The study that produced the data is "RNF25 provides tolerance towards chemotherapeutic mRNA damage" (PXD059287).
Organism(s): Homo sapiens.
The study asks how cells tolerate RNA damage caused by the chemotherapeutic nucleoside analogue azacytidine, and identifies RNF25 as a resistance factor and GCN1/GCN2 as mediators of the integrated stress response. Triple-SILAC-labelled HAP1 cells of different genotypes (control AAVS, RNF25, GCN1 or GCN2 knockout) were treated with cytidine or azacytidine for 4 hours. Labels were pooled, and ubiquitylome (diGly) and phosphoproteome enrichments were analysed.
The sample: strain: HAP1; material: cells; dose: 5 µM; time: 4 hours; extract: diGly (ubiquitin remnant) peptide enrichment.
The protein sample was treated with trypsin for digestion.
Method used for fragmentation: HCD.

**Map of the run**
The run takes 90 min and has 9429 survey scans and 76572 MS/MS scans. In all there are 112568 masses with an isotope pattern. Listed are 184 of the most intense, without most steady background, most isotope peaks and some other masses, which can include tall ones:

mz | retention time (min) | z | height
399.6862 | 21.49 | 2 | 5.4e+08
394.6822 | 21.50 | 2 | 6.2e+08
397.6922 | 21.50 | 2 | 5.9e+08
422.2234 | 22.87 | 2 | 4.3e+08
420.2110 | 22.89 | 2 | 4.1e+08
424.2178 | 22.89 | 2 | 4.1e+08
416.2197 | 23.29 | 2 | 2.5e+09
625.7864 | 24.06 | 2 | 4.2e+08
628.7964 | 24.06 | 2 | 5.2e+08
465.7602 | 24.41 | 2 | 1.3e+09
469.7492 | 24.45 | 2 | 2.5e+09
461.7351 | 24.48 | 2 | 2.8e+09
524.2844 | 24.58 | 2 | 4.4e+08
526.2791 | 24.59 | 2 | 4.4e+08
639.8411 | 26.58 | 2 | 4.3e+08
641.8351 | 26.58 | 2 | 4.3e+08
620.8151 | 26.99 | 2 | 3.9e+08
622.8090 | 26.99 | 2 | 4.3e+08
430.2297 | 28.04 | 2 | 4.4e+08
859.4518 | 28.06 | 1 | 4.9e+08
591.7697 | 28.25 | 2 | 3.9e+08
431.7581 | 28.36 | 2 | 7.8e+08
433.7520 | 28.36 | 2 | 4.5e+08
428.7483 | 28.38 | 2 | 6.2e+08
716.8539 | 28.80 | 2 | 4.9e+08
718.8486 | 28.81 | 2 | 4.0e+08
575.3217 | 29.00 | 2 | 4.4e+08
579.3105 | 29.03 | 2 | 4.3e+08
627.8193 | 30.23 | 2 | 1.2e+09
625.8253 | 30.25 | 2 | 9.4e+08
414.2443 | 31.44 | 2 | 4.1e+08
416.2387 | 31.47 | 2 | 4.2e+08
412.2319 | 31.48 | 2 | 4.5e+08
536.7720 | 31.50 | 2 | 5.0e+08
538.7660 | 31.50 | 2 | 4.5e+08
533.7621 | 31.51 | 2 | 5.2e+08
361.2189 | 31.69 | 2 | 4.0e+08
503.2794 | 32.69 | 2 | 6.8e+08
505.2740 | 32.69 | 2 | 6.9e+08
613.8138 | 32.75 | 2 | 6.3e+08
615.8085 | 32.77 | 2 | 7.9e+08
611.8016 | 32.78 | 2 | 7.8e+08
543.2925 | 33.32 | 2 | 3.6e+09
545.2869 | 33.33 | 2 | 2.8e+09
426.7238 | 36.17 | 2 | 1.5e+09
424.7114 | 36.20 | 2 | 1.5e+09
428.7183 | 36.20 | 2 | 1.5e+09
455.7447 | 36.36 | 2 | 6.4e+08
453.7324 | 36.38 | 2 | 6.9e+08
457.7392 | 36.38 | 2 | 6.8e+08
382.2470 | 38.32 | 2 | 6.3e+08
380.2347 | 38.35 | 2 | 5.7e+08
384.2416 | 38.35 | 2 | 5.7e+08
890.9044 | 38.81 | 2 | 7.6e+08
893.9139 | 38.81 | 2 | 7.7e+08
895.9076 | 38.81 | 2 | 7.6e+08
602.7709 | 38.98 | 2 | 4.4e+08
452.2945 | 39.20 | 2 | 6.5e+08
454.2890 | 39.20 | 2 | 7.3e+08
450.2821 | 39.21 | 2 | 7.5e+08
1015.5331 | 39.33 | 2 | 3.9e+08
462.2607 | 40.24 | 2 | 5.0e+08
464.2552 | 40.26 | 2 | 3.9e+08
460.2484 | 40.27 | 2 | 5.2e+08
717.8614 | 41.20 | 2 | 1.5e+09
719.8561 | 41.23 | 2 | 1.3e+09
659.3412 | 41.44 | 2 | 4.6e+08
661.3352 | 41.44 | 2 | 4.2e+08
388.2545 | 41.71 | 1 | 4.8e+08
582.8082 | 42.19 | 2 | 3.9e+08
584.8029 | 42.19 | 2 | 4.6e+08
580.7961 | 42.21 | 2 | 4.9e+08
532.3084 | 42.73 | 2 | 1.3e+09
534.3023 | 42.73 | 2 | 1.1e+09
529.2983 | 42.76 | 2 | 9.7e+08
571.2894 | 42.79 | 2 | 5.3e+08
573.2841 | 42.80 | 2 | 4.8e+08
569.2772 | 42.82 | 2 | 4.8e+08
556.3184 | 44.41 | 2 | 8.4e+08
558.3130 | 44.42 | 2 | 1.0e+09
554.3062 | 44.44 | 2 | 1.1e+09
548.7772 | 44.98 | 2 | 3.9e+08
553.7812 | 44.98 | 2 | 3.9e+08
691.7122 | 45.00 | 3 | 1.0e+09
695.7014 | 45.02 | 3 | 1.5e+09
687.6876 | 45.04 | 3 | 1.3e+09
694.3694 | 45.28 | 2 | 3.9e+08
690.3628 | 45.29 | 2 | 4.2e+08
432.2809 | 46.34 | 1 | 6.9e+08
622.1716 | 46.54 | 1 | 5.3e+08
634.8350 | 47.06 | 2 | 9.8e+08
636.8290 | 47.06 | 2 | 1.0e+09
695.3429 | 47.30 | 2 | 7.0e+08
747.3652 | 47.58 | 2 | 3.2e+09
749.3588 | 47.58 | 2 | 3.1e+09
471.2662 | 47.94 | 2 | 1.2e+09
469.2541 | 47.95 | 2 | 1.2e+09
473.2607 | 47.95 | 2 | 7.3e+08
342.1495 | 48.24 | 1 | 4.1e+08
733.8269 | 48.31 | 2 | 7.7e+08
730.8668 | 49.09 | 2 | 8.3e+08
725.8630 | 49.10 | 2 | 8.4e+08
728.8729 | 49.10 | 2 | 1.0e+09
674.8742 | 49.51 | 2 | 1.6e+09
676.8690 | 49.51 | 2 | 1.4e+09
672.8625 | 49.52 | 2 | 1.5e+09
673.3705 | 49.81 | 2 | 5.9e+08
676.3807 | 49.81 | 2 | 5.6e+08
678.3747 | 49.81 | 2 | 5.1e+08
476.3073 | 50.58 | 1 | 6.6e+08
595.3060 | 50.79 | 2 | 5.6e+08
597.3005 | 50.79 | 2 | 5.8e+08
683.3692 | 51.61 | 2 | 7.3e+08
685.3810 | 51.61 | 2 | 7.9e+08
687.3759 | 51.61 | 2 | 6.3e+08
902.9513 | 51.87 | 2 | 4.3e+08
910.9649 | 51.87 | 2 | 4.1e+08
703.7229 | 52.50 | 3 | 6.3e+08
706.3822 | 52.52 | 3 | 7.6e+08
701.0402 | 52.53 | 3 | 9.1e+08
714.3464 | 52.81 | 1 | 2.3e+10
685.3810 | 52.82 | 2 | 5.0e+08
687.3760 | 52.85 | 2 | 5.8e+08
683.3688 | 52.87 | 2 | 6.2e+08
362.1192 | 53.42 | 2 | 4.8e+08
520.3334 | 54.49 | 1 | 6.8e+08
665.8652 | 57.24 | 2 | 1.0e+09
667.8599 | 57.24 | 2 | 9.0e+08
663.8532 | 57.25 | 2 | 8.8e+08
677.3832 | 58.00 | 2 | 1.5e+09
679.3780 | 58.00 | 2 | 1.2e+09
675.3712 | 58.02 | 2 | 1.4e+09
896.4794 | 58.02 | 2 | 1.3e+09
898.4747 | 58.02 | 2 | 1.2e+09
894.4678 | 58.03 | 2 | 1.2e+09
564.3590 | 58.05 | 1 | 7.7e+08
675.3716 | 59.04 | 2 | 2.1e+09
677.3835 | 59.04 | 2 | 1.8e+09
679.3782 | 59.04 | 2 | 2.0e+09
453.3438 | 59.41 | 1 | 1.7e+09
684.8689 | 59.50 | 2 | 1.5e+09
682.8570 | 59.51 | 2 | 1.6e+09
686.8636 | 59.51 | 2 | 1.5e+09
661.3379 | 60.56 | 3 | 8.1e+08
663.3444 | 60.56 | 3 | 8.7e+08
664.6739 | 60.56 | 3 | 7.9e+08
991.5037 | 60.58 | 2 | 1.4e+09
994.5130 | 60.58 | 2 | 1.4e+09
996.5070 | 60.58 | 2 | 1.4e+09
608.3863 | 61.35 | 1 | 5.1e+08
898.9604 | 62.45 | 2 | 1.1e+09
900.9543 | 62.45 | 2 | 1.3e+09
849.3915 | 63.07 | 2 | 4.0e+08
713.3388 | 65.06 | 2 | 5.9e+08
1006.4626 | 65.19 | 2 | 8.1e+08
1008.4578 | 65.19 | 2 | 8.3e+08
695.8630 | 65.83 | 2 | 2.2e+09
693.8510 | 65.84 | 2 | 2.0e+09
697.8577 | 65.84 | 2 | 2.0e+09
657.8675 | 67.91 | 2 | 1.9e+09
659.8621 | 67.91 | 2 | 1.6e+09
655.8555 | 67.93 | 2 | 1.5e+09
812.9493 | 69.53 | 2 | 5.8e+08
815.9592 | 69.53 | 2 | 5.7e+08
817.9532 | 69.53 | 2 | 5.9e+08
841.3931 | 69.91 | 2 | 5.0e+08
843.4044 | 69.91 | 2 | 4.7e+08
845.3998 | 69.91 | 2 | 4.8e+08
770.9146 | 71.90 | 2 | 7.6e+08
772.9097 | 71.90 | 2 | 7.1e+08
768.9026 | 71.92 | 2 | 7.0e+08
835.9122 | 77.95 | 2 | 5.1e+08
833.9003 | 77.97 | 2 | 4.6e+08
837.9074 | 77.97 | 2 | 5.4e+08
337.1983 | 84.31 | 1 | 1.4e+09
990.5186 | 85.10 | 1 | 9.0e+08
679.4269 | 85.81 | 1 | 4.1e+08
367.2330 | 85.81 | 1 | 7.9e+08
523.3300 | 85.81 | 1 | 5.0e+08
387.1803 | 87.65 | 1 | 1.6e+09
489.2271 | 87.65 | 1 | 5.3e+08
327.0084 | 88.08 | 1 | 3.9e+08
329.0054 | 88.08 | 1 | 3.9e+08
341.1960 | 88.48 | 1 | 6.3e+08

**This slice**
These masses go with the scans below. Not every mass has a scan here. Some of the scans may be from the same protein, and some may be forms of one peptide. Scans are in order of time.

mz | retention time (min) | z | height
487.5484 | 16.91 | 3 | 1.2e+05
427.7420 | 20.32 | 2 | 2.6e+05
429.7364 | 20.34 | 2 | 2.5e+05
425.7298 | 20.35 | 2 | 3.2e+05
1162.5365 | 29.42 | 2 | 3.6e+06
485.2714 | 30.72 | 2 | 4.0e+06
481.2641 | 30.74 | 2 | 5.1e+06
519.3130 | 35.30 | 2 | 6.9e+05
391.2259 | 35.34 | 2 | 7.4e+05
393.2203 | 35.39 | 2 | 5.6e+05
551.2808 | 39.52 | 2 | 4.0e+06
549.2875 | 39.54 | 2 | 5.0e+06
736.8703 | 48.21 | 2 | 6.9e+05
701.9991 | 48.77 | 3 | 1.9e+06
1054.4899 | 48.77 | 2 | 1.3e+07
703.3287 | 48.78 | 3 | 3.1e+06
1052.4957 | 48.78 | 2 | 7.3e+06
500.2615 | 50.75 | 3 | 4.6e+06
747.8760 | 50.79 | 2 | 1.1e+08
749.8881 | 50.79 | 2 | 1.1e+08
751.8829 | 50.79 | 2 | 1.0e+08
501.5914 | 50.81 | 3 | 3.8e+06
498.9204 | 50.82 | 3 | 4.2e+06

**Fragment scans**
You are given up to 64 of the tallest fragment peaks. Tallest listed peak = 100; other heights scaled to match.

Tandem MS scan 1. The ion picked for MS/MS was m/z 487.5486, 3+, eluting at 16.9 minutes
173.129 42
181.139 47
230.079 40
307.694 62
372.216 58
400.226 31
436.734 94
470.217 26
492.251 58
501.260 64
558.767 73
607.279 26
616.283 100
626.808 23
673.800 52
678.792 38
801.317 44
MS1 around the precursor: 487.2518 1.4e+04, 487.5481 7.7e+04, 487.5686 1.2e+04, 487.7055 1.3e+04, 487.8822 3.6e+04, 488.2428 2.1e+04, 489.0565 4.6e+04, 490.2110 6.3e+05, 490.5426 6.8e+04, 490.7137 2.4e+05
Peak assignments: y(1) 181.139, y(5)++ 307.694, y(6)++ 372.216, y(7)++ 436.734, y(8)++ 501.260, y(9)++ 558.767, y(10)++ 616.283, y(11)++ 673.800, b(2) 230.079, y(8)-H2O++ 492.251, y(10)-H2O++ 607.279
Possible identities:
  NDDDEEEAAR(+6.02)ER(+6.02), 99%
Protein: Caldesmon (CALD1, Q05682)

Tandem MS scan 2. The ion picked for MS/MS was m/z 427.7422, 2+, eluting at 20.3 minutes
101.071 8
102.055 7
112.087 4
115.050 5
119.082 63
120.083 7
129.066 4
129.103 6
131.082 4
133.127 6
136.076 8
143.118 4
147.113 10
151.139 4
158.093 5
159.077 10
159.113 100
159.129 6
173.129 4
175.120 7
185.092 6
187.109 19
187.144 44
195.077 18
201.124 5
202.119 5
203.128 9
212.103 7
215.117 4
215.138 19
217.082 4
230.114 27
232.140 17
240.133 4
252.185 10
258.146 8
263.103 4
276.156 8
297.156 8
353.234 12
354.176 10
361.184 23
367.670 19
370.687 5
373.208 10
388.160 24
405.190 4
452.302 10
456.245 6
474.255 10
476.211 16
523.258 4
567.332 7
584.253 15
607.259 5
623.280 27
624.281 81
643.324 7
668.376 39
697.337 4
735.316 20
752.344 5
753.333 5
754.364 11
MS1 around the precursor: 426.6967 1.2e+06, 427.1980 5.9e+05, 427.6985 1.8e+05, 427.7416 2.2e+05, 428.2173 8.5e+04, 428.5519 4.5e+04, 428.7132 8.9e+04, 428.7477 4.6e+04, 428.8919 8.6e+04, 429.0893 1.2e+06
Peak assignments: y(1) 151.139, y(2) 252.185, y(3) 353.234, y(4) 452.302, y(5) 567.332, y(6) 668.376, b(2) 187.109, y(1)-H2O 133.127, a(2) 159.113
Possible identities:
  SVTDVTTK(+4.03), 90%
Protein: DnaJ homolog subfamily C member 1 (DNAJC1, Q96KC8)

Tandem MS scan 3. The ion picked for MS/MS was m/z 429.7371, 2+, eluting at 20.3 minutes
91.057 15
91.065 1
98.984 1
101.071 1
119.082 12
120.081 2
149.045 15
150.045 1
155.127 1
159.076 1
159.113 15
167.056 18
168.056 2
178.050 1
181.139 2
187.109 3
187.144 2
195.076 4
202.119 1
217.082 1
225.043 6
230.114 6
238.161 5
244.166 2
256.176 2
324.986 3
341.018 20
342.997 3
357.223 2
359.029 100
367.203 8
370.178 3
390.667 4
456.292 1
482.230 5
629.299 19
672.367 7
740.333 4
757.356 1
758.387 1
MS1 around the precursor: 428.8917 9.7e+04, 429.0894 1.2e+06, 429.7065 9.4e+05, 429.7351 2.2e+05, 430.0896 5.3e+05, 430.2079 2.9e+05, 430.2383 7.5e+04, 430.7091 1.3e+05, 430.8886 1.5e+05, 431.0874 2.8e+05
Against scan 2, the neutral mass is about 3.99 Da heavier. Recurring here: that scan's b(2). Moved by the same mass: scan 2's y(1) to 155.127, y(2) to 256.176, y(3) to 357.223, y(4) to 456.292, y(6) to 672.367.
Peak assignments: y(1) 155.127, y(2) 256.176, y(3) 357.223, y(4) 456.292, y(6) 672.367, b(2) 187.109, a(2) 159.113
Possible identities:
  SVTDVTTK(+8.01), 80%
Protein: DnaJ homolog subfamily C member 1 (DNAJC1, Q96KC8), if the peptide is right

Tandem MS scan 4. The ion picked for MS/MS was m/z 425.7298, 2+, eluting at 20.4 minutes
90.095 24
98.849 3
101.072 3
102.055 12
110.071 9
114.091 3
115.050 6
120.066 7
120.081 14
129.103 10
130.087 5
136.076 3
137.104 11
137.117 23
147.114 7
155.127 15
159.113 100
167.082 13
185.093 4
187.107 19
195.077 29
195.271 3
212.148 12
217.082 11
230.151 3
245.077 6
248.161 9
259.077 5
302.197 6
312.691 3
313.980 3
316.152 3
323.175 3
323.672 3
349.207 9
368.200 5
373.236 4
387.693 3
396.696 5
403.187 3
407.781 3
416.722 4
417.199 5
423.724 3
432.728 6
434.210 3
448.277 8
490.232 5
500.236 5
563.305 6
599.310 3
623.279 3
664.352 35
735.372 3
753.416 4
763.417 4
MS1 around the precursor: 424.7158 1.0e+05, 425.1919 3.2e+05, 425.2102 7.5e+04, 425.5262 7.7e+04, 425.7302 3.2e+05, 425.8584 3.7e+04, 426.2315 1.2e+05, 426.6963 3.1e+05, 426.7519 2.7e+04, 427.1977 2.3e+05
Compared with scan 2, the neutral mass is about 4.02 Da lighter. The peaks in common include scan 2's b(2). Moved by the same mass: scan 2's y(1) to 147.114, y(2) to 248.161, y(3) to 349.207, y(4) to 448.277, y(5) to 563.305.
Peak assignments: y(1) 147.114, y(2) 248.161, y(3) 349.207, y(4) 448.277, y(5) 563.305, y(6) 664.352, y(7) 763.417, b(2) 187.107, b(4) 403.187, y(1)-H2O 129.103, y(1)-NH3 130.087, y(2)-H2O 230.151, y(6)-H2O++ 323.672, a(2) 159.113, precursor-H2O++ 416.722, internal-TD 217.082, internal-VTD 316.152, internal-TDVT 417.199
Possible identities:
  SVTDVTTK, 99%
Protein: DnaJ homolog subfamily C member 1 (DNAJC1, Q96KC8)

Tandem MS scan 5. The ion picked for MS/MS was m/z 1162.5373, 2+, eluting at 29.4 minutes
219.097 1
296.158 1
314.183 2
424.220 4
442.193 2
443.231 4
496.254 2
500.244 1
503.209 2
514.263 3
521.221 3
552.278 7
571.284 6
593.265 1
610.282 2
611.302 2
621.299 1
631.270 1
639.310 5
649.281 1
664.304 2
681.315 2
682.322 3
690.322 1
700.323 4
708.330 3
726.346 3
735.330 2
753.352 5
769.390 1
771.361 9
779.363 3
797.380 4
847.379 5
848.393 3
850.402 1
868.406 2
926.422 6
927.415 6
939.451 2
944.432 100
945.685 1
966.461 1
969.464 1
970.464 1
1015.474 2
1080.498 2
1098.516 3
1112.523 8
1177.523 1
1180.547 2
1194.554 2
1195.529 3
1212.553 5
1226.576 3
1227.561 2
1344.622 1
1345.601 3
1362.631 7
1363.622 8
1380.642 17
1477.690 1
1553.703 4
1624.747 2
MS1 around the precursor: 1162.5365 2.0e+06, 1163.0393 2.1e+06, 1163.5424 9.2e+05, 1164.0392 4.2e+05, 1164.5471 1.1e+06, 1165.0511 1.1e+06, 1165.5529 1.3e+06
Peak assignments: y(2) 219.097, y(5) 521.221, y(6) 649.281, y(8) 847.379, y(9) 944.432, y(10) 1015.474, y(11) 1112.523, y(12) 1226.576, y(15) 1553.703, y(16) 1624.747, b(3) 443.231, b(4) 514.263, b(5) 571.284, b(6) 700.323, b(7) 771.361, b(8) 868.406, b(9) 969.464, b(10) 1098.516, b(11) 1212.553, b(13) 1380.642, b(14) 1477.690, b(18)++ 966.461, y(5)-H2O 503.209, y(6)-H2O 631.270, y(9)-H2O 926.422, y(9)-NH3 927.415, b(4)-H2O 496.254, b(6)-H2O 682.322, b(7)-H2O 753.352, b(8)-H2O 850.402, b(10)-H2O 1080.498, b(11)-H2O 1194.554, b(11)-NH3 1195.529, b(13)-H2O 1362.631, b(13)-NH3 1363.622, b(15)-NH3++ 779.363, internal-PPT 296.158, internal-AK(+114.04) 314.183, internal-PPTQ 424.220, internal-PTEN 442.193, internal-K(+114.04)AGE 500.244, internal-PPTQQ 552.278, internal-PTENPA 610.282, internal-PPTQQS 639.310, b(9) iso1 970.464
Possible identities:
  EAK(+114.04)AGEAPTENPAPPTQQSSAE, 99%
Protein: Y-box-binding protein 3 (YBX3, P16989)

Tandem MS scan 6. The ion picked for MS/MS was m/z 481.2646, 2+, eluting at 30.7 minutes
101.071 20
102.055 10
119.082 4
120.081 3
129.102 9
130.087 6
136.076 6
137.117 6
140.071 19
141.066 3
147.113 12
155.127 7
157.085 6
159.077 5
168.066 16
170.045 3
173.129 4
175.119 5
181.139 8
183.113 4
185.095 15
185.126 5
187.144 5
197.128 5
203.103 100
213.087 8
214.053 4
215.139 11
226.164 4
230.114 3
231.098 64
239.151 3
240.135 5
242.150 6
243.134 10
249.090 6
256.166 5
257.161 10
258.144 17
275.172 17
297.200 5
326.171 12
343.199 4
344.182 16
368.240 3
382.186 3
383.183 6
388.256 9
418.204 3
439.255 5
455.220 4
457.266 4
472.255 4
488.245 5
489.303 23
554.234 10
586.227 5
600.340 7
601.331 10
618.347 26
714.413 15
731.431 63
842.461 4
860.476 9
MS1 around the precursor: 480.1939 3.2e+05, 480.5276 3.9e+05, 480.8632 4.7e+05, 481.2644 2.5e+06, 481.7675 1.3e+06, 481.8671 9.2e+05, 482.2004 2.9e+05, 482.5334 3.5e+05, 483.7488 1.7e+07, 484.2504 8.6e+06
Peak assignments: y(1) 147.113, y(2) 275.172, y(3) 388.256, y(4) 489.303, y(5) 618.347, y(6) 731.431, y(7) 860.476, b(2) 231.098, b(3) 344.182, y(1)-H2O 129.102, y(1)-NH3 130.087, y(2)-H2O 257.161, y(2)-NH3 258.144, y(5)-H2O 600.340, y(7)-H2O 842.461, b(2)-H2O 213.087, b(3)-H2O 326.171, a(2) 203.103, precursor-H2O++ 472.255, internal-TL-CO 187.144, internal-TL-H2O 197.128, internal-TL 215.139, internal-LQ 242.150, internal-EL 243.134, internal-TLQ 343.199, internal-LETL 457.266, Q immonium 101.071, E immonium 102.055
Possible identities:
  TELETLQK, 99%
Protein: DnaJ homolog subfamily C member 1 (DNAJC1, Q96KC8)

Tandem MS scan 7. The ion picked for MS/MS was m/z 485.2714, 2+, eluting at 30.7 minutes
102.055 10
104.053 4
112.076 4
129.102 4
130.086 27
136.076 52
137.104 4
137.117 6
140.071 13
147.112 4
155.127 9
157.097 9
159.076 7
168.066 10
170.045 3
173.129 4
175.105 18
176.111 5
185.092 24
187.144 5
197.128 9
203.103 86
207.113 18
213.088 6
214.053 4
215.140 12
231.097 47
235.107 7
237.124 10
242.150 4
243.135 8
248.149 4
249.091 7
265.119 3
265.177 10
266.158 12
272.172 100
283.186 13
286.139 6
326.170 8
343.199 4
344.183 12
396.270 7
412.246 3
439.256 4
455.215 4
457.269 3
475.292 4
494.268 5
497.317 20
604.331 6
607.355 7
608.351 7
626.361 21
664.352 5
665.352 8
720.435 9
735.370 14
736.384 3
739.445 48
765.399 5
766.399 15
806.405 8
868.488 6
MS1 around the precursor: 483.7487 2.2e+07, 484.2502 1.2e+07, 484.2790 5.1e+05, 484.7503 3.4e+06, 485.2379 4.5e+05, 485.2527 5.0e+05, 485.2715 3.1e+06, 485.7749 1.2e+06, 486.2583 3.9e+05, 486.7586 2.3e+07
Compared with scan 6, the neutral mass is about 8.01 Da heavier. The peaks in common include that scan's b(2) and b(3). Shifted by that mass: scan 6's y(1) to 155.127, y(2) to 283.186, y(3) to 396.270, y(4) to 497.317, y(5) to 626.361.
Peak assignments: y(1) 155.127, y(2) 283.186, y(3) 396.270, y(4) 497.317, y(5) 626.361, y(6) 739.445, y(7) 868.488, b(2) 231.097, b(3) 344.183, y(1)-H2O 137.117, y(2)-H2O 265.177, y(2)-NH3 266.158, y(5)-H2O 608.351, b(2)-H2O 213.088, b(3)-H2O 326.170, b(4)-H2O 455.215, a(2) 203.103, internal-TLQ 343.199, internal-LETL 457.269, E immonium 102.055
Possible identities:
  TELETLQK(+8.01), 99%
Protein: DnaJ homolog subfamily C member 1 (DNAJC1, Q96KC8)

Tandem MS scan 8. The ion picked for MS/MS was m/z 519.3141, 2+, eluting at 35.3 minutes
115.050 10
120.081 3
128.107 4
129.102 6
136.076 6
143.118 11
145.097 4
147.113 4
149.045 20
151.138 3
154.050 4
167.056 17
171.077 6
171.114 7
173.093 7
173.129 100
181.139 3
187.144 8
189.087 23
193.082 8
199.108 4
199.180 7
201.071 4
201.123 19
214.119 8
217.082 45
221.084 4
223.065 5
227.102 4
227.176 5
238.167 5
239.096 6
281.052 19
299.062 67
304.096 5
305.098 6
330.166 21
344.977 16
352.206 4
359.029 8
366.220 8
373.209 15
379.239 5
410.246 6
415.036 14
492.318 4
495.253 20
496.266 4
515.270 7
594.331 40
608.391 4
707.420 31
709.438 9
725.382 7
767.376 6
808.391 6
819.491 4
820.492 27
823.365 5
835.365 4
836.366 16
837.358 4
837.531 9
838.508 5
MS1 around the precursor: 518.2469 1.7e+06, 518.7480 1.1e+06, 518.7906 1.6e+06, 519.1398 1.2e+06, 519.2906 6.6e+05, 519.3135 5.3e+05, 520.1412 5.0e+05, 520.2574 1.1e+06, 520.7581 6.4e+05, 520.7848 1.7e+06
Peak assignments: y(1) 151.138, y(2) 238.167, y(6) 608.391, y(7) 709.438, b(2) 201.123, y(8)-H2O 819.491, y(8)-H2O++ 410.246, a(2) 173.129
Possible identities:
  TVQTLGSLSK(+4.03), 35%
Protein: Ras GTPase-activating protein 3 (RASA3, Q14644), if the peptide is right

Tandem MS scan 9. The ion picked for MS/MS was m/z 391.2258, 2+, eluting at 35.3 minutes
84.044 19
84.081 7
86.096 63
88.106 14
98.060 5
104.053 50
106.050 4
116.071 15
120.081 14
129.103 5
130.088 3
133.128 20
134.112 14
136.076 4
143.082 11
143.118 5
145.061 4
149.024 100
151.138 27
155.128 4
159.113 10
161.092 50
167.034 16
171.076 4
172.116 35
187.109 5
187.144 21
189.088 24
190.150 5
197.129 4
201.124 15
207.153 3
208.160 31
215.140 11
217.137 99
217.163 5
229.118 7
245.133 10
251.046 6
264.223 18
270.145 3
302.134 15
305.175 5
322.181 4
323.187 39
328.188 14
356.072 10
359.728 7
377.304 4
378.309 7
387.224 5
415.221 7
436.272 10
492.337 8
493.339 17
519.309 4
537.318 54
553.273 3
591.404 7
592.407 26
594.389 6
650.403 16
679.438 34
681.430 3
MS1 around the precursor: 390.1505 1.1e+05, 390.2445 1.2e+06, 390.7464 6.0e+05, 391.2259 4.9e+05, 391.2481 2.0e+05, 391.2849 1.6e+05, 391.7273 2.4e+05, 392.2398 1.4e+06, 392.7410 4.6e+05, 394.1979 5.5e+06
Peak assignments: y(1) 151.138, y(2) 208.160, y(3) 323.187, y(4) 436.272, y(5) 537.318, y(6) 650.403, b(2) 245.133, y(1)-H2O 133.128, y(1)-NH3 134.112, y(2)-H2O 190.150, y(3)-H2O 305.175, y(5)-H2O 519.309, a(2) 217.137, L/I immonium 86.096, M immonium 104.053
Possible identities:
  MITIDGK(+4.03), 99%
Protein: Ras-related protein Rab-2A (RAB2A, P61019)

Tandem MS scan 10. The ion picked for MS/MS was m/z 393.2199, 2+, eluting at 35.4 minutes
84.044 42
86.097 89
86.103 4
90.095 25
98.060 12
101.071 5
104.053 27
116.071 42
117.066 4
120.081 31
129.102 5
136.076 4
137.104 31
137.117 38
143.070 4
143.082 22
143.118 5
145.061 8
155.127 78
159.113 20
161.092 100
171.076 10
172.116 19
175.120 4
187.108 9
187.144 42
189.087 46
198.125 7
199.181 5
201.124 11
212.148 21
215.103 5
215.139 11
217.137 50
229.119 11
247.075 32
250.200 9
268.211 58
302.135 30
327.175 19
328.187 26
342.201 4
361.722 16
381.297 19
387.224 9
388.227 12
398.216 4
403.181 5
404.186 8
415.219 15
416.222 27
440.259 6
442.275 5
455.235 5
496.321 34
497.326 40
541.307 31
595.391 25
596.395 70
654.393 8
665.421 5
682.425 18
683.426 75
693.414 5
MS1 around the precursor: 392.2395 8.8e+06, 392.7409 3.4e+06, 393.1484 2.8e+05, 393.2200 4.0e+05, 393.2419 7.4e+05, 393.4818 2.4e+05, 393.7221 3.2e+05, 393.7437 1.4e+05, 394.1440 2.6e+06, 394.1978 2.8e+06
Against scan 9, this peptide measures about 3.99 Da heavier. Shifted by that mass: scan 9's y(1) to 155.127, y(2) to 212.148, y(3) to 327.175, y(4) to 440.259, y(5) to 541.307.
Peak assignments: y(1) 155.127, y(2) 212.148, y(3) 327.175, y(4) 440.259, y(5) 541.307, y(6) 654.393, y(1)-H2O 137.117, a(2) 217.137, L/I immonium 86.097, M immonium 104.053
Possible identities:
  MITIDGK(+8.01), 95%
Protein: Ras-related protein Rab-2A (RAB2A, P61019)

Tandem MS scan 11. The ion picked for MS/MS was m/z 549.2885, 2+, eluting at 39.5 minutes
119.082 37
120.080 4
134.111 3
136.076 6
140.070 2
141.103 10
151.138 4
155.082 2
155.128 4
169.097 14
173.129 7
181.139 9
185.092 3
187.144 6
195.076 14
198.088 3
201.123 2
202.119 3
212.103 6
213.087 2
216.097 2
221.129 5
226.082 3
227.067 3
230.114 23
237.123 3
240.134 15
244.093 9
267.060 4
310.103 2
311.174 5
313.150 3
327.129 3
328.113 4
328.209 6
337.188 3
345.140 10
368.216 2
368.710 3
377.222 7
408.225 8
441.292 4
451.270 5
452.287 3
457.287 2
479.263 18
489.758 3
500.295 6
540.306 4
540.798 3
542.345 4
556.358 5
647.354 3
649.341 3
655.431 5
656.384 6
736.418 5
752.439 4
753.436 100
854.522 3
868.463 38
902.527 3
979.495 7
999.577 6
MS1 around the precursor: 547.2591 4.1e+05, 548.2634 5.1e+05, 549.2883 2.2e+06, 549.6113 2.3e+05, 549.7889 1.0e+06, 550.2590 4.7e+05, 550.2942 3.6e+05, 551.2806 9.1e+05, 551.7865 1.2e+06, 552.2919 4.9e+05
Peak assignments: y(1) 181.139, y(2) 328.209, y(3) 441.292, y(4) 542.345, y(5) 656.384, y(6) 753.436, y(6)++ 377.222, y(7) 868.463, b(2) 230.114, b(3) 345.140, y(6)-H2O++ 368.216, y(6)-NH3++ 368.710, y(8)-NH3 979.495, y(8)-H2O++ 489.758, b(2)-H2O 212.103, b(2)-NH3 213.087, b(3)-H2O 327.129, b(3)-NH3 328.113, a(2) 202.119, internal-NT-H2O 198.088, internal-NT 216.097, internal-QD 244.093, internal-PNT 313.150, F immonium 120.080
Possible identities:
  TQDPNTIFR(+6.02), 99%
Protein: Ras GTPase-activating protein 3 (RASA3, Q14644)

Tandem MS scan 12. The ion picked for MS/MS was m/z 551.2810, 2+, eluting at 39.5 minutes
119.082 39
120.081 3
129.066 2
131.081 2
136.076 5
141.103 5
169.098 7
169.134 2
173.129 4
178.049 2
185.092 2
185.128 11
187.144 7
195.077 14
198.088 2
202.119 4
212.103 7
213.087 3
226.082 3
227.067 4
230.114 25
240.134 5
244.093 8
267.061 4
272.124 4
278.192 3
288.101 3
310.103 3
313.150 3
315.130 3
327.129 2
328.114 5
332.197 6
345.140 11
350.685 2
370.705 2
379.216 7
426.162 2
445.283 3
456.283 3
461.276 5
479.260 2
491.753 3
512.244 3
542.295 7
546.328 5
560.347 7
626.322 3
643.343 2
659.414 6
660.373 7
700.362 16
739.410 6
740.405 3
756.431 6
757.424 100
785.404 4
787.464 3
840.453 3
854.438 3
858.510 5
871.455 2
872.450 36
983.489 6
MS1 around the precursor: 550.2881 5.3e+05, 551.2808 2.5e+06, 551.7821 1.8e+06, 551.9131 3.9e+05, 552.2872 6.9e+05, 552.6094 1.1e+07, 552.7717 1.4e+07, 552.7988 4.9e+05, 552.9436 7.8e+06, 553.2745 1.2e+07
Against scan 11, the neutral mass is about 3.98 Da heavier. Shared peaks include scan 11's b(2) and b(3). Moved by the same mass: scan 11's y(1) to 185.128, y(2) to 332.197, y(3) to 445.283, y(4) to 546.328, y(5) to 660.373.
Peak assignments: y(1) 185.128, y(2) 332.197, y(3) 445.283, y(4) 546.328, y(5) 660.373, y(6) 757.424, y(6)++ 379.216, y(7) 872.450, b(2) 230.114, b(3) 345.140, y(5)-NH3 643.343, y(6)-H2O 739.410, y(6)-NH3 740.405, y(6)-NH3++ 370.705, y(7)-H2O 854.438, y(8)-NH3 983.489, y(8)-H2O++ 491.753, b(2)-H2O 212.103, b(2)-NH3 213.087, b(3)-H2O 327.129, b(3)-NH3 328.114, a(2) 202.119, internal-QD 244.093, internal-PNT 313.150, F immonium 120.081
Possible identities:
  TQDPNTIFR(+10.01), 99%
Protein: Ras GTPase-activating protein 3 (RASA3, Q14644)

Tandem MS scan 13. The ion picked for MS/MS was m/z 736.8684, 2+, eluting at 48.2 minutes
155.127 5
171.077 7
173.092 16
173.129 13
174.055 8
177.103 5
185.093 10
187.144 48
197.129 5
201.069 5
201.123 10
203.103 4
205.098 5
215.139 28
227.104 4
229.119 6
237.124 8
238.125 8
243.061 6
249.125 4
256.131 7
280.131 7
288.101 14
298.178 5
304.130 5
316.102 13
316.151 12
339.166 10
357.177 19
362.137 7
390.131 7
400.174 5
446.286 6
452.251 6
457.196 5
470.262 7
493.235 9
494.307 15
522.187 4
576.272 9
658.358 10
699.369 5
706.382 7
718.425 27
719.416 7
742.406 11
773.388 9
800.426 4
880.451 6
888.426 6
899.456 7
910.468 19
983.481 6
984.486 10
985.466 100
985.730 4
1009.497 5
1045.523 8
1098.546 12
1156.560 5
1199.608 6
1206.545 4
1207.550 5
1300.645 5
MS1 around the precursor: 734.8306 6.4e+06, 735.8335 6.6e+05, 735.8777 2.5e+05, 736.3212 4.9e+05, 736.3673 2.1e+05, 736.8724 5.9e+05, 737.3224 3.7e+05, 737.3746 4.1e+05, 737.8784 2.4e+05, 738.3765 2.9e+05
Peak assignments: y(5) 658.358, y(6) 773.388, y(7) 888.426, y(8) 985.466, y(8)++ 493.235, y(9) 1098.546, y(10) 1199.608, y(11) 1300.645, b(2) 173.092, b(3)-H2O 256.131, b(4)-H2O 357.177, b(5)-H2O 470.262
Possible identities:
  TATTLPDDMITQR(+10.01), 99%
Protein: DnaJ homolog subfamily C member 1 (DNAJC1, Q96KC8)

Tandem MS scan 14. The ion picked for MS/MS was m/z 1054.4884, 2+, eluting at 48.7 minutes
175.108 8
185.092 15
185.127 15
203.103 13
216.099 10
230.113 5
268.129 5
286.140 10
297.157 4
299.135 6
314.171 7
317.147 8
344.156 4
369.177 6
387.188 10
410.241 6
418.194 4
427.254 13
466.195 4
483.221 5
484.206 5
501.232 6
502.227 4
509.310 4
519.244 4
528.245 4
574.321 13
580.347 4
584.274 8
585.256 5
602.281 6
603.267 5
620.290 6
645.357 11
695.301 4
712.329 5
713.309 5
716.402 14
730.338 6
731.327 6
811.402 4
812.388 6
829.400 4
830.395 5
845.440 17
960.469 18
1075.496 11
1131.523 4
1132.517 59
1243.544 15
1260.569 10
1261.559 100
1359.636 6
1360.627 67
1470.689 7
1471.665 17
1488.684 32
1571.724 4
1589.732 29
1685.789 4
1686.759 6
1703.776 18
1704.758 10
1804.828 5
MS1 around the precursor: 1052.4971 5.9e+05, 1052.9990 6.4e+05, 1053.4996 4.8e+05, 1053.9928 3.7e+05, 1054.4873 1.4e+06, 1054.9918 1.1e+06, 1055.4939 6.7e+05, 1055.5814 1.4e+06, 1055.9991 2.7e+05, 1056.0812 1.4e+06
Peak assignments: y(1) 185.127, y(2) 314.171, y(3) 427.254, y(4) 574.321, y(5) 645.357, y(6) 716.402, y(7) 845.440, y(8) 960.469, y(9) 1075.496, y(10) 1132.517, y(11) 1261.559, y(12) 1360.627, y(13) 1488.684, y(14) 1589.732, y(15) 1703.776, y(16) 1804.828, b(2) 203.103, b(5) 519.244, b(6) 620.290, y(11)-H2O 1243.544, y(13)-NH3 1471.665, y(14)-H2O 1571.724, y(15)-NH3 1686.759, b(2)-H2O 185.092, b(3)-H2O 286.140, b(4)-H2O 387.188, b(5)-H2O 501.232, b(6)-H2O 602.281, b(6)-NH3 603.267, b(7)-H2O 730.338, b(7)-NH3 731.327, b(8)-H2O 829.400, b(8)-NH3 830.395, a(2) 175.108, internal-TN 216.099, internal-TQ 230.113, internal-TTN-H2O 299.135, internal-TTN 317.147, internal-NTQ 344.156, internal-TTTN 418.194
Possible identities:
  TTTTNTQVEGDDEAAFLER(+10.01), 99%
Protein: Caldesmon (CALD1, Q05682)

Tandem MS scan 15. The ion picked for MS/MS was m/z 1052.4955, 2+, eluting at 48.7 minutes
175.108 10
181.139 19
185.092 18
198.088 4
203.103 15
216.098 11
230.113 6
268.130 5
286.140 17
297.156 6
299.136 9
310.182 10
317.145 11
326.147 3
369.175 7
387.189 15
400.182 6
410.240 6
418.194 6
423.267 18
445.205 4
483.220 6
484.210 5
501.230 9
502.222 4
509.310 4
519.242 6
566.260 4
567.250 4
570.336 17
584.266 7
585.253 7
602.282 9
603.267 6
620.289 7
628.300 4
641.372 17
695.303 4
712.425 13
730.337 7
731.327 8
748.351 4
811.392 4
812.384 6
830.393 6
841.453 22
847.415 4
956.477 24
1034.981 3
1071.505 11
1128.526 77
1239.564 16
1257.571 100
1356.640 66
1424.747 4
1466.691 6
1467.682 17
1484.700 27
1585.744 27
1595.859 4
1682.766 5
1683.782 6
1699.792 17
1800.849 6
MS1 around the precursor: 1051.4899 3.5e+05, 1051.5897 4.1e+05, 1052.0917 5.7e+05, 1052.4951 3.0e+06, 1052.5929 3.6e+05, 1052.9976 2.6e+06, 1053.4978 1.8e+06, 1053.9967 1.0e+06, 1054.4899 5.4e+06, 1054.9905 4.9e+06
Against scan 14, the neutral mass is about 3.99 Da lighter. Recurring here: scan 14's b(2), b(5) and b(6). Shifted by that mass: that scan's y(1) to 181.139, y(2) to 310.182, y(3) to 423.267, y(4) to 570.336, y(5) to 641.372.
Peak assignments: y(1) 181.139, y(2) 310.182, y(3) 423.267, y(4) 570.336, y(5) 641.372, y(7) 841.453, y(8) 956.477, y(9) 1071.505, y(10) 1128.526, y(11) 1257.571, y(12) 1356.640, y(13) 1484.700, y(14) 1585.744, y(15) 1699.792, y(16) 1800.849, b(2) 203.103, b(5) 519.242, b(6) 620.289, b(7) 748.351, b(8) 847.415, y(11)-H2O 1239.564, y(13)-H2O 1466.691, y(13)-NH3 1467.682, y(15)-NH3 1682.766, b(2)-H2O 185.092, b(3)-H2O 286.140, b(4)-H2O 387.189, b(5)-H2O 501.230, b(6)-H2O 602.282, b(6)-NH3 603.267, b(7)-H2O 730.337, b(7)-NH3 731.327, b(8)-NH3 830.393, a(2) 175.108, internal-TN-H2O 198.088, internal-TN 216.098, internal-TQ 230.113, internal-TTN-H2O 299.136, internal-TTN 317.145, internal-TTTN 418.194, internal-TNTQ 445.205, y(15)-NH3 iso1 1683.782
Possible identities:
  TTTTNTQVEGDDEAAFLER(+6.02), 99%
Protein: Caldesmon (CALD1, Q05682)

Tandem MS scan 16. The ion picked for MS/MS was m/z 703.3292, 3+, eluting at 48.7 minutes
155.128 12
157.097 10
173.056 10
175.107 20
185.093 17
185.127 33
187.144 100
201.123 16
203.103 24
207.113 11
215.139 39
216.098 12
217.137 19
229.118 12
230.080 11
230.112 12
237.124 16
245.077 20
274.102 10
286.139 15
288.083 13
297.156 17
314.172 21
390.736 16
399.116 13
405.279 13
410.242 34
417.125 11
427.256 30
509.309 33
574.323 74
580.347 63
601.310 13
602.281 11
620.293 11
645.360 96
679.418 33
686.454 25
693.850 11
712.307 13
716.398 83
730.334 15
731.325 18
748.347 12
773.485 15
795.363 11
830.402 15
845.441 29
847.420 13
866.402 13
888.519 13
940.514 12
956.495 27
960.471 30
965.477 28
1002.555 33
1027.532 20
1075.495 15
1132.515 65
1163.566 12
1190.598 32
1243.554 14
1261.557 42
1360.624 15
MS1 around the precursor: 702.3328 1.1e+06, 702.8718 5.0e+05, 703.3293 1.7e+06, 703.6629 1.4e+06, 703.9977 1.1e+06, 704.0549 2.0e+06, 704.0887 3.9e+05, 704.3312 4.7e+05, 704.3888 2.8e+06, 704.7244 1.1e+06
Same neutral mass as scan 14, in a different charge state and at about the same time. Recurring here: that scan's y(5), y(6), y(7), y(8), y(9), y(10), y(11) and y(12).
Peak assignments: y(1) 185.127, y(2) 314.172, y(3) 427.256, y(4) 574.323, y(5) 645.360, y(6) 716.398, y(7) 845.441, y(8) 960.471, y(9) 1075.495, y(10) 1132.515, y(11) 1261.557, y(12) 1360.624, y(14)++ 795.363, b(2) 203.103, b(6) 620.293, b(7) 748.347, b(8) 847.420, y(11)-H2O 1243.554, b(2)-H2O 185.093, b(3)-H2O 286.139, b(6)-H2O 602.281, b(7)-H2O 730.334, b(7)-NH3 731.325, a(2) 175.107, internal-GD 173.056, internal-VE-CO 201.123, internal-TN 216.098, internal-VE 229.118, internal-TQ 230.112, internal-DE 245.077, internal-GDD 288.083, internal-EGDD 417.125
Possible identities:
  TTTTNTQVEGDDEAAFLER(+10.01), 99%
Protein: Caldesmon (CALD1, Q05682)

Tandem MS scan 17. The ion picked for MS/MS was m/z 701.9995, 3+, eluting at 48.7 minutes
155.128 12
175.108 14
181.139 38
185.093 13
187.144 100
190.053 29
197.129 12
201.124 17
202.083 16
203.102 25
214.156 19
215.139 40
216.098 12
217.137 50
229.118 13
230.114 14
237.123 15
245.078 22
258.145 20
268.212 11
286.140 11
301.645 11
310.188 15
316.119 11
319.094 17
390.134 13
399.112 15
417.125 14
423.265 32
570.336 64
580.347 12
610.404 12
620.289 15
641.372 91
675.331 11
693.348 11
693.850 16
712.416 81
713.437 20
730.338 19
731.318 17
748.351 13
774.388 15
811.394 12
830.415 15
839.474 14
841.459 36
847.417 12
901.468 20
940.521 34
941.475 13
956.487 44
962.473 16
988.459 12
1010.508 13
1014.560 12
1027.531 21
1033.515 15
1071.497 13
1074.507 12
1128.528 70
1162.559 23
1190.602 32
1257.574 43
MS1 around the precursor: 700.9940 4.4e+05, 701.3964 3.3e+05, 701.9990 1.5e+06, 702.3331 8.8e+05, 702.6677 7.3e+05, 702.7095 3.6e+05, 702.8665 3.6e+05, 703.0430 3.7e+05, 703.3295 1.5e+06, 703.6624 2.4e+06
Same neutral mass as scan 15, in a different charge state and at about the same time. Shared peaks include scan 15's y(3), y(4), y(5), y(7), y(8), y(9), y(10) and y(11).
Peak assignments: y(1) 181.139, y(2) 310.188, y(3) 423.265, y(4) 570.336, y(5) 641.372, y(6) 712.416, y(7) 841.459, y(8) 956.487, y(9) 1071.497, y(10) 1128.528, y(11) 1257.574, b(2) 203.102, b(6) 620.289, b(7) 748.351, b(8) 847.417, b(2)-H2O 185.093, b(3)-H2O 286.140, b(7)-H2O 730.338, b(7)-NH3 731.318, a(2) 175.108, internal-VE-CO 201.124, internal-TN 216.098, internal-VE 229.118, internal-TQ 230.114, internal-DE 245.078, internal-EGDD 417.125
Possible identities:
  TTTTNTQVEGDDEAAFLER(+6.02), 99%
Protein: Caldesmon (CALD1, Q05682)

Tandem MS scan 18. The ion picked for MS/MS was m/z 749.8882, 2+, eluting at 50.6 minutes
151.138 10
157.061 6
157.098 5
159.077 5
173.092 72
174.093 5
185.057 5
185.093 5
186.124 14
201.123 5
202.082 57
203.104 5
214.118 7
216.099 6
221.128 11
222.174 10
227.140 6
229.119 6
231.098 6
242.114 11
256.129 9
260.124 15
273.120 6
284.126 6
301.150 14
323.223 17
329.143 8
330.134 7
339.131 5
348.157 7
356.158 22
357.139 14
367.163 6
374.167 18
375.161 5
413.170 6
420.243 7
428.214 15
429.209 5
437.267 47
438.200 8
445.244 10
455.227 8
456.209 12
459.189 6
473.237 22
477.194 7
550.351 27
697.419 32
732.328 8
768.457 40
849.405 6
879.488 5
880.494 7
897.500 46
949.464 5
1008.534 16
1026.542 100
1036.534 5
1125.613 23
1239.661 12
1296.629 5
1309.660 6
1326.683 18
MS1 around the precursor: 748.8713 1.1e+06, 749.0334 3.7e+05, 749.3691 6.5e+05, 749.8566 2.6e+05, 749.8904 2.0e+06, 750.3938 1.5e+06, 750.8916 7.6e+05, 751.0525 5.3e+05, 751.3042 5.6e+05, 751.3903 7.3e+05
Peak assignments: y(1) 151.138, y(2) 222.174, y(3) 323.223, y(4) 437.267, y(5) 550.351, y(6) 697.419, y(7) 768.457, y(8) 897.500, y(9) 1026.542, y(10) 1125.613, y(11) 1239.661, y(12) 1326.683, b(2) 173.092, b(3) 260.124, b(4) 374.167, b(5) 473.237, y(4)-NH3 420.243, y(8)-H2O 879.488, y(9)-H2O 1008.534, y(12)-NH3 1309.660, b(3)-H2O 242.114, b(4)-H2O 356.158, b(4)-NH3 357.139, b(5)-H2O 455.227, b(5)-NH3 456.209, a(5) 445.244, internal-AS 159.077, internal-NV-CO 186.124, internal-VE-CO 201.123, internal-SN 202.082, internal-NV 214.118, internal-NT 216.099, internal-VE 229.119, internal-ASN 273.120, internal-SNV 301.150, internal-EAF 348.157
Possible identities:
  TASNVEEAFINTAK(+4.03), 99%
Protein: Ras-related protein Rab-2A (RAB2A, P61019)

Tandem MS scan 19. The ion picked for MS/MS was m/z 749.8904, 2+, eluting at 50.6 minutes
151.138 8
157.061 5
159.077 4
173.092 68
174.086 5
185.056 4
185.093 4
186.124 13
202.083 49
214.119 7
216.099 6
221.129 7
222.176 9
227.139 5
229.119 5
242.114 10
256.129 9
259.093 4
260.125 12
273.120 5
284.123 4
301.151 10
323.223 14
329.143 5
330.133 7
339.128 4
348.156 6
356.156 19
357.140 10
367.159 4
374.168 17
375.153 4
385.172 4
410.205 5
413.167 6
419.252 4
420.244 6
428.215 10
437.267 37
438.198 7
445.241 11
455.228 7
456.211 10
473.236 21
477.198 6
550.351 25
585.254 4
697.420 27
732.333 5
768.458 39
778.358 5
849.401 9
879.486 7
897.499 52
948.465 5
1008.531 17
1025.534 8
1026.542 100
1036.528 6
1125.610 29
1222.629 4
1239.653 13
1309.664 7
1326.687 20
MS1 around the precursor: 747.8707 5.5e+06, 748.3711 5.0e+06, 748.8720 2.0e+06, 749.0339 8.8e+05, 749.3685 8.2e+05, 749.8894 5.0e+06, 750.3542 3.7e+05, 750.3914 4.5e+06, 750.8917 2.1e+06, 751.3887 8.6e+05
Same precursor as scan 18 and at about the same time. Shared peaks include that scan's y(5), y(6), y(7), y(8), y(9), y(10), y(11) and y(12).
Peak assignments: y(1) 151.138, y(2) 222.176, y(3) 323.223, y(4) 437.267, y(5) 550.351, y(6) 697.420, y(7) 768.458, y(8) 897.499, y(9) 1026.542, y(10) 1125.610, y(11) 1239.653, y(12) 1326.687, b(2) 173.092, b(3) 260.125, b(4) 374.168, b(5) 473.236, y(4)-H2O 419.252, y(4)-NH3 420.244, y(8)-H2O 879.486, y(9)-H2O 1008.531, y(11)-NH3 1222.629, y(12)-NH3 1309.664, b(3)-H2O 242.114, b(4)-H2O 356.156, b(4)-NH3 357.140, b(5)-H2O 455.228, b(5)-NH3 456.211, b(6)-NH3 585.254, a(5) 445.241, internal-AS 159.077, internal-SN-CO 174.086, internal-NV-CO 186.124, internal-SN 202.083, internal-NV 214.119, internal-NT 216.099, internal-VE 229.119, internal-EE 259.093, internal-ASN 273.120, internal-SNV 301.151, internal-EAF 348.156, internal-EEAF 477.198
Possible identities:
  TASNVEEAFINTAK(+4.03), 99%
Protein: Ras-related protein Rab-2A (RAB2A, P61019)

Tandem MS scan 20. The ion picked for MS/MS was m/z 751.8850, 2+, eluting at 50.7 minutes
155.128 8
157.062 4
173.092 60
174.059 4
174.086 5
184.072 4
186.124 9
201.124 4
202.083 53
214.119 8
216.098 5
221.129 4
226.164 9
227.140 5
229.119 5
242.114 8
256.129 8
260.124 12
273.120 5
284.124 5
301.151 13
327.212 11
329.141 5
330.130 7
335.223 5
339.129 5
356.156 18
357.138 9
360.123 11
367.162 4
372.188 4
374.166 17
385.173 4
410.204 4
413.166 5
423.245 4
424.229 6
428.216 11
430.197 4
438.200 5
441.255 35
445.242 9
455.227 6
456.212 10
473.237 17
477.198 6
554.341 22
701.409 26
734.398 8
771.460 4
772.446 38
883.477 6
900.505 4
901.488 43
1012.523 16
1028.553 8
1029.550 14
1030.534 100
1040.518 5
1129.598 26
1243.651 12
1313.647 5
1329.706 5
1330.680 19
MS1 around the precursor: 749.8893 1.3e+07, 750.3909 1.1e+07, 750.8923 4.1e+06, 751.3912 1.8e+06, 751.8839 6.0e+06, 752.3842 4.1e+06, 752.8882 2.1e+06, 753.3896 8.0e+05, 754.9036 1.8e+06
Relative to scan 19, this peptide measures about 3.99 Da heavier. Shared peaks include scan 19's b(2), b(3), b(4) and b(5). Shifted by that mass: that scan's y(1) to 155.128, y(2) to 226.164, y(3) to 327.212, y(4) to 441.255, y(5) to 554.341.
Peak assignments: y(1) 155.128, y(2) 226.164, y(3) 327.212, y(4) 441.255, y(5) 554.341, y(6) 701.409, y(7) 772.446, y(8) 901.488, y(9) 1030.534, y(10) 1129.598, y(11) 1243.651, y(12) 1330.680, b(2) 173.092, b(3) 260.124, b(4) 374.166, b(5) 473.237, y(4)-H2O 423.245, y(4)-NH3 424.229, y(8)-H2O 883.477, y(9)-H2O 1012.523, y(12)-NH3 1313.647, b(3)-H2O 242.114, b(4)-H2O 356.156, b(4)-NH3 357.138, b(5)-H2O 455.227, b(5)-NH3 456.212, a(5) 445.242, internal-SN-CO 174.086, internal-SN-H2O 184.072, internal-NV-CO 186.124, internal-VE-CO 201.124, internal-SN 202.083, internal-NV 214.119, internal-NT 216.098, internal-VE 229.119, internal-ASN 273.120, internal-SNV 301.151, internal-EEA 330.130, internal-ASNV 372.188, internal-SNVE 430.197, internal-EEAF 477.198
Possible identities:
  TASNVEEAFINTAK(+8.01), 99%
Protein: Ras-related protein Rab-2A (RAB2A, P61019)

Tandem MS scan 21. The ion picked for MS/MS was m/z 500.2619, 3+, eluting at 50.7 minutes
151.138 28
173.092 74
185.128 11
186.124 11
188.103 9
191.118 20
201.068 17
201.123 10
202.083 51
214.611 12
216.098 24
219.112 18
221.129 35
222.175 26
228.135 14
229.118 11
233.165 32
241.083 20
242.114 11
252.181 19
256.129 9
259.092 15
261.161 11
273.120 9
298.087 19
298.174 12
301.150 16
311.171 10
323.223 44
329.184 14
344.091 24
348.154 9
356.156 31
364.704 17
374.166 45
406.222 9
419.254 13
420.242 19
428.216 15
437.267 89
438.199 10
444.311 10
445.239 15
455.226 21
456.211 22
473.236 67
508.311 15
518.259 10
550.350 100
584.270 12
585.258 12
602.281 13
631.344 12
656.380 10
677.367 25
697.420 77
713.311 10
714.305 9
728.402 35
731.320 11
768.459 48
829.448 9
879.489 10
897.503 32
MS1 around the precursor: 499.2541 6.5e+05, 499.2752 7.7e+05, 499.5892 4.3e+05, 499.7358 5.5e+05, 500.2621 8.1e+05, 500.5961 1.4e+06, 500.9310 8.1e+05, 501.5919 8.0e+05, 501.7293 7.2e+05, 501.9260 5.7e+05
The same neutral mass as scan 18, in a different charge state and at about the same time. Recurring here: scan 18's y(1), y(2), y(3), y(4), y(5), y(6), y(7) and y(8).
Peak assignments: y(1) 151.138, y(2) 222.175, y(3) 323.223, y(4) 437.267, y(5) 550.350, y(6) 697.420, y(7) 768.459, y(8) 897.503, b(2) 173.092, b(4) 374.166, b(5) 473.236, b(6) 602.281, b(7) 731.320, y(4)-H2O 419.254, y(4)-NH3 420.242, y(8)-H2O 879.489, b(3)-H2O 242.114, b(4)-H2O 356.156, b(5)-H2O 455.226, b(5)-NH3 456.211, b(6)-H2O 584.270, b(6)-NH3 585.258, b(7)-H2O 713.311, a(5) 445.239, internal-NT-CO 188.103, internal-AF-CO 191.118, internal-VE-CO 201.123, internal-SN 202.083, internal-NT 216.098, internal-AF 219.112, internal-IN 228.135, internal-VE 229.118, internal-FI-CO 233.165, internal-EE-H2O 241.083, internal-EE 259.092, internal-FI 261.161, internal-ASN 273.120, internal-SNV 301.150, internal-INT-H2O 311.171, internal-INT 329.184, internal-EAF 348.154
Possible identities:
  TASNVEEAFINTAK(+4.03), 99%
Protein: Ras-related protein Rab-2A (RAB2A, P61019)

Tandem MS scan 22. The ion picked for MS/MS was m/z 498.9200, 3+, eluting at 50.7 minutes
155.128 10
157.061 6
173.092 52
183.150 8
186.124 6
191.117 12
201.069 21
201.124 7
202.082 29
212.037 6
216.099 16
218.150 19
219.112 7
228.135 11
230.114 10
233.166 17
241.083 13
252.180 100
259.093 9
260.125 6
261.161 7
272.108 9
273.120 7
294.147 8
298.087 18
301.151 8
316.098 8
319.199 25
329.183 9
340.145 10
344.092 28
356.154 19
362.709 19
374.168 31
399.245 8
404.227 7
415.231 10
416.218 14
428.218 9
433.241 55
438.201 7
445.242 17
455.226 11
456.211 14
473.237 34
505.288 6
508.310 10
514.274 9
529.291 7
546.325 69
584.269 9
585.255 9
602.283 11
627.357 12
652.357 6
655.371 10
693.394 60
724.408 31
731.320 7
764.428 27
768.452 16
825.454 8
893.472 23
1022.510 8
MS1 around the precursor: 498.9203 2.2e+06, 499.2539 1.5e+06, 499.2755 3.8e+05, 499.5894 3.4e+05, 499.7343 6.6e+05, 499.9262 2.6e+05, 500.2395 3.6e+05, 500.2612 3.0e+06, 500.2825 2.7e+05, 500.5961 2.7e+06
Against scan 18, the neutral mass is about 4.02 Da lighter. The peaks in common include scan 18's b(2), b(3), b(4) and b(5). Moved by the same mass: scan 18's y(2) to 218.150, y(3) to 319.199, y(4) to 433.241, y(5) to 546.325, y(6) to 693.394.
Peak assignments: y(2) 218.150, y(3) 319.199, y(4) 433.241, y(5) 546.325, y(6) 693.394, y(7) 764.428, y(8) 893.472, y(9) 1022.510, b(2) 173.092, b(3) 260.125, b(4) 374.168, b(5) 473.237, b(6) 602.283, b(7) 731.320, y(2)-NH3 201.124, y(4)-H2O 415.231, y(4)-NH3 416.218, b(4)-H2O 356.154, b(5)-H2O 455.226, b(5)-NH3 456.211, b(6)-H2O 584.269, b(6)-NH3 585.255, a(5) 445.242, internal-AF-CO 191.117, internal-SN 202.082, internal-NT 216.099, internal-AF 219.112, internal-IN 228.135, internal-FI-CO 233.166, internal-EE-H2O 241.083, internal-EE 259.093, internal-FI 261.161, internal-ASN 273.120, internal-SNV 301.151, internal-INT 329.183
Possible identities:
  TASNVEEAFINTAK, 99%
Protein: Ras-related protein Rab-2A (RAB2A, P61019)

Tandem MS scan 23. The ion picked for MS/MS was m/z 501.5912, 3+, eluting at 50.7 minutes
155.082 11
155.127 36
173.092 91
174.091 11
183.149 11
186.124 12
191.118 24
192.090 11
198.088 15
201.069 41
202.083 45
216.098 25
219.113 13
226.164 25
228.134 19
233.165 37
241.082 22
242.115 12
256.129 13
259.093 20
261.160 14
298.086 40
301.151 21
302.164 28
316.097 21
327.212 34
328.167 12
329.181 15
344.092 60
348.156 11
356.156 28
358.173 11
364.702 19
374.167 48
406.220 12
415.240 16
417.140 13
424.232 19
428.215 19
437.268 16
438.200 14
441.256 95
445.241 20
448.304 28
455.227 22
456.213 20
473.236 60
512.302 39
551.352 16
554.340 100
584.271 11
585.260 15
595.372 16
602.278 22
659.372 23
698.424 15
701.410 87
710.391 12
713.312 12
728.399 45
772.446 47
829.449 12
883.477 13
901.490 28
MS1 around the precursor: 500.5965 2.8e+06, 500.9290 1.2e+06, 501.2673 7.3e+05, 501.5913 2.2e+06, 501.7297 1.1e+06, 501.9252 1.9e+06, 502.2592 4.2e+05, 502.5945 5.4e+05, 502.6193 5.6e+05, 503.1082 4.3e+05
The same neutral mass as scan 20, in a different charge state and at about the same time. Shared peaks include that scan's y(1), y(2), y(3), y(4), y(5), y(6), y(7) and y(8).
Peak assignments: y(1) 155.127, y(2) 226.164, y(3) 327.212, y(4) 441.256, y(5) 554.340, y(6) 701.410, y(7) 772.446, y(8) 901.490, b(2) 173.092, b(4) 374.167, b(5) 473.236, b(6) 602.278, y(4)-NH3 424.232, y(8)-H2O 883.477, b(2)-H2O 155.082, b(3)-H2O 242.115, b(4)-H2O 356.156, b(5)-H2O 455.227, b(5)-NH3 456.213, b(6)-H2O 584.271, b(7)-H2O 713.312, a(5) 445.241, internal-AF-CO 191.118, internal-NT-H2O 198.088, internal-SN 202.083, internal-NT 216.098, internal-AF 219.113, internal-IN 228.134, internal-FI-CO 233.165, internal-EE-H2O 241.082, internal-EE 259.093, internal-FI 261.160, internal-SNV 301.151, internal-INT 329.181, internal-EAF 348.156
Possible identities:
  TASNVEEAFINTAK(+8.01), 99%
Protein: Ras-related protein Rab-2A (RAB2A, P61019)

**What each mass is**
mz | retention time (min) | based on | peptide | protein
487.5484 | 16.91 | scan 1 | NDDDEEEAAR(+6.02)ER(+6.02) | CALD1
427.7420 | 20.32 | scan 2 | SVTDVTTK(+4.03) | DNAJC1
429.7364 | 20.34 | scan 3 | SVTDVTTK(+8.01) (uncertain) | DNAJC1, if the peptide is right
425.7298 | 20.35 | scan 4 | SVTDVTTK | DNAJC1
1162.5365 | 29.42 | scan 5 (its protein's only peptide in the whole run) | EAK(+114.04)AGEAPTENPAPPTQQSSAE | YBX3 (rests on one peptide)
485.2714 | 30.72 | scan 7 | TELETLQK(+8.01) | DNAJC1
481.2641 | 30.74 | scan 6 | TELETLQK | DNAJC1
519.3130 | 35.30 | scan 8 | TVQTLGSLSK(+4.03) (only a guess) | RASA3, if the peptide is right
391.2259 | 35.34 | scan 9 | MITIDGK(+4.03) | RAB2A
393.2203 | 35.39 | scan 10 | MITIDGK(+8.01) | RAB2A
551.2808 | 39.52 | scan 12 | TQDPNTIFR(+10.01) | RASA3
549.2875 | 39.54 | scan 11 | TQDPNTIFR(+6.02) | RASA3
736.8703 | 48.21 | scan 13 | TATTLPDDMITQR(+10.01) | DNAJC1
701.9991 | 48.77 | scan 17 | TTTTNTQVEGDDEAAFLER(+6.02) | CALD1
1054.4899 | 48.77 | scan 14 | TTTTNTQVEGDDEAAFLER(+10.01) | CALD1
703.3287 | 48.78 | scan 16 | TTTTNTQVEGDDEAAFLER(+10.01) | CALD1
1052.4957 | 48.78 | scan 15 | TTTTNTQVEGDDEAAFLER(+6.02) | CALD1
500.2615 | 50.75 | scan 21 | TASNVEEAFINTAK(+4.03) | RAB2A
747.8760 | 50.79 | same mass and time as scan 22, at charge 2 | TASNVEEAFINTAK | RAB2A
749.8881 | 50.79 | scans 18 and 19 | TASNVEEAFINTAK(+4.03) | RAB2A
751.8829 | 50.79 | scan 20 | TASNVEEAFINTAK(+8.01) | RAB2A
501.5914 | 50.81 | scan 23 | TASNVEEAFINTAK(+8.01) | RAB2A
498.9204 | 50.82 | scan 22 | TASNVEEAFINTAK | RAB2A

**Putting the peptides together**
- Scans 1, 14, 15, 16 and 17: 2 peptides of Caldesmon (CALD1, Q05682). These scans cover residues 30-41 and 81-99 of its 793 residues.
- Scans 2, 4, 6, 7 and 13: 3 peptides of DnaJ homolog subfamily C member 1 (DNAJC1, Q96KC8). These scans cover residues 267-274, 363-370 and 402-414 of its 554 residues. Scan 3 may belong here too.
- Scans 9, 10, 18, 19, 20, 21, 22 and 23: 2 peptides of Ras-related protein Rab-2A (RAB2A, P61019). These scans cover residues 47-53 and 152-165 of its 212 residues.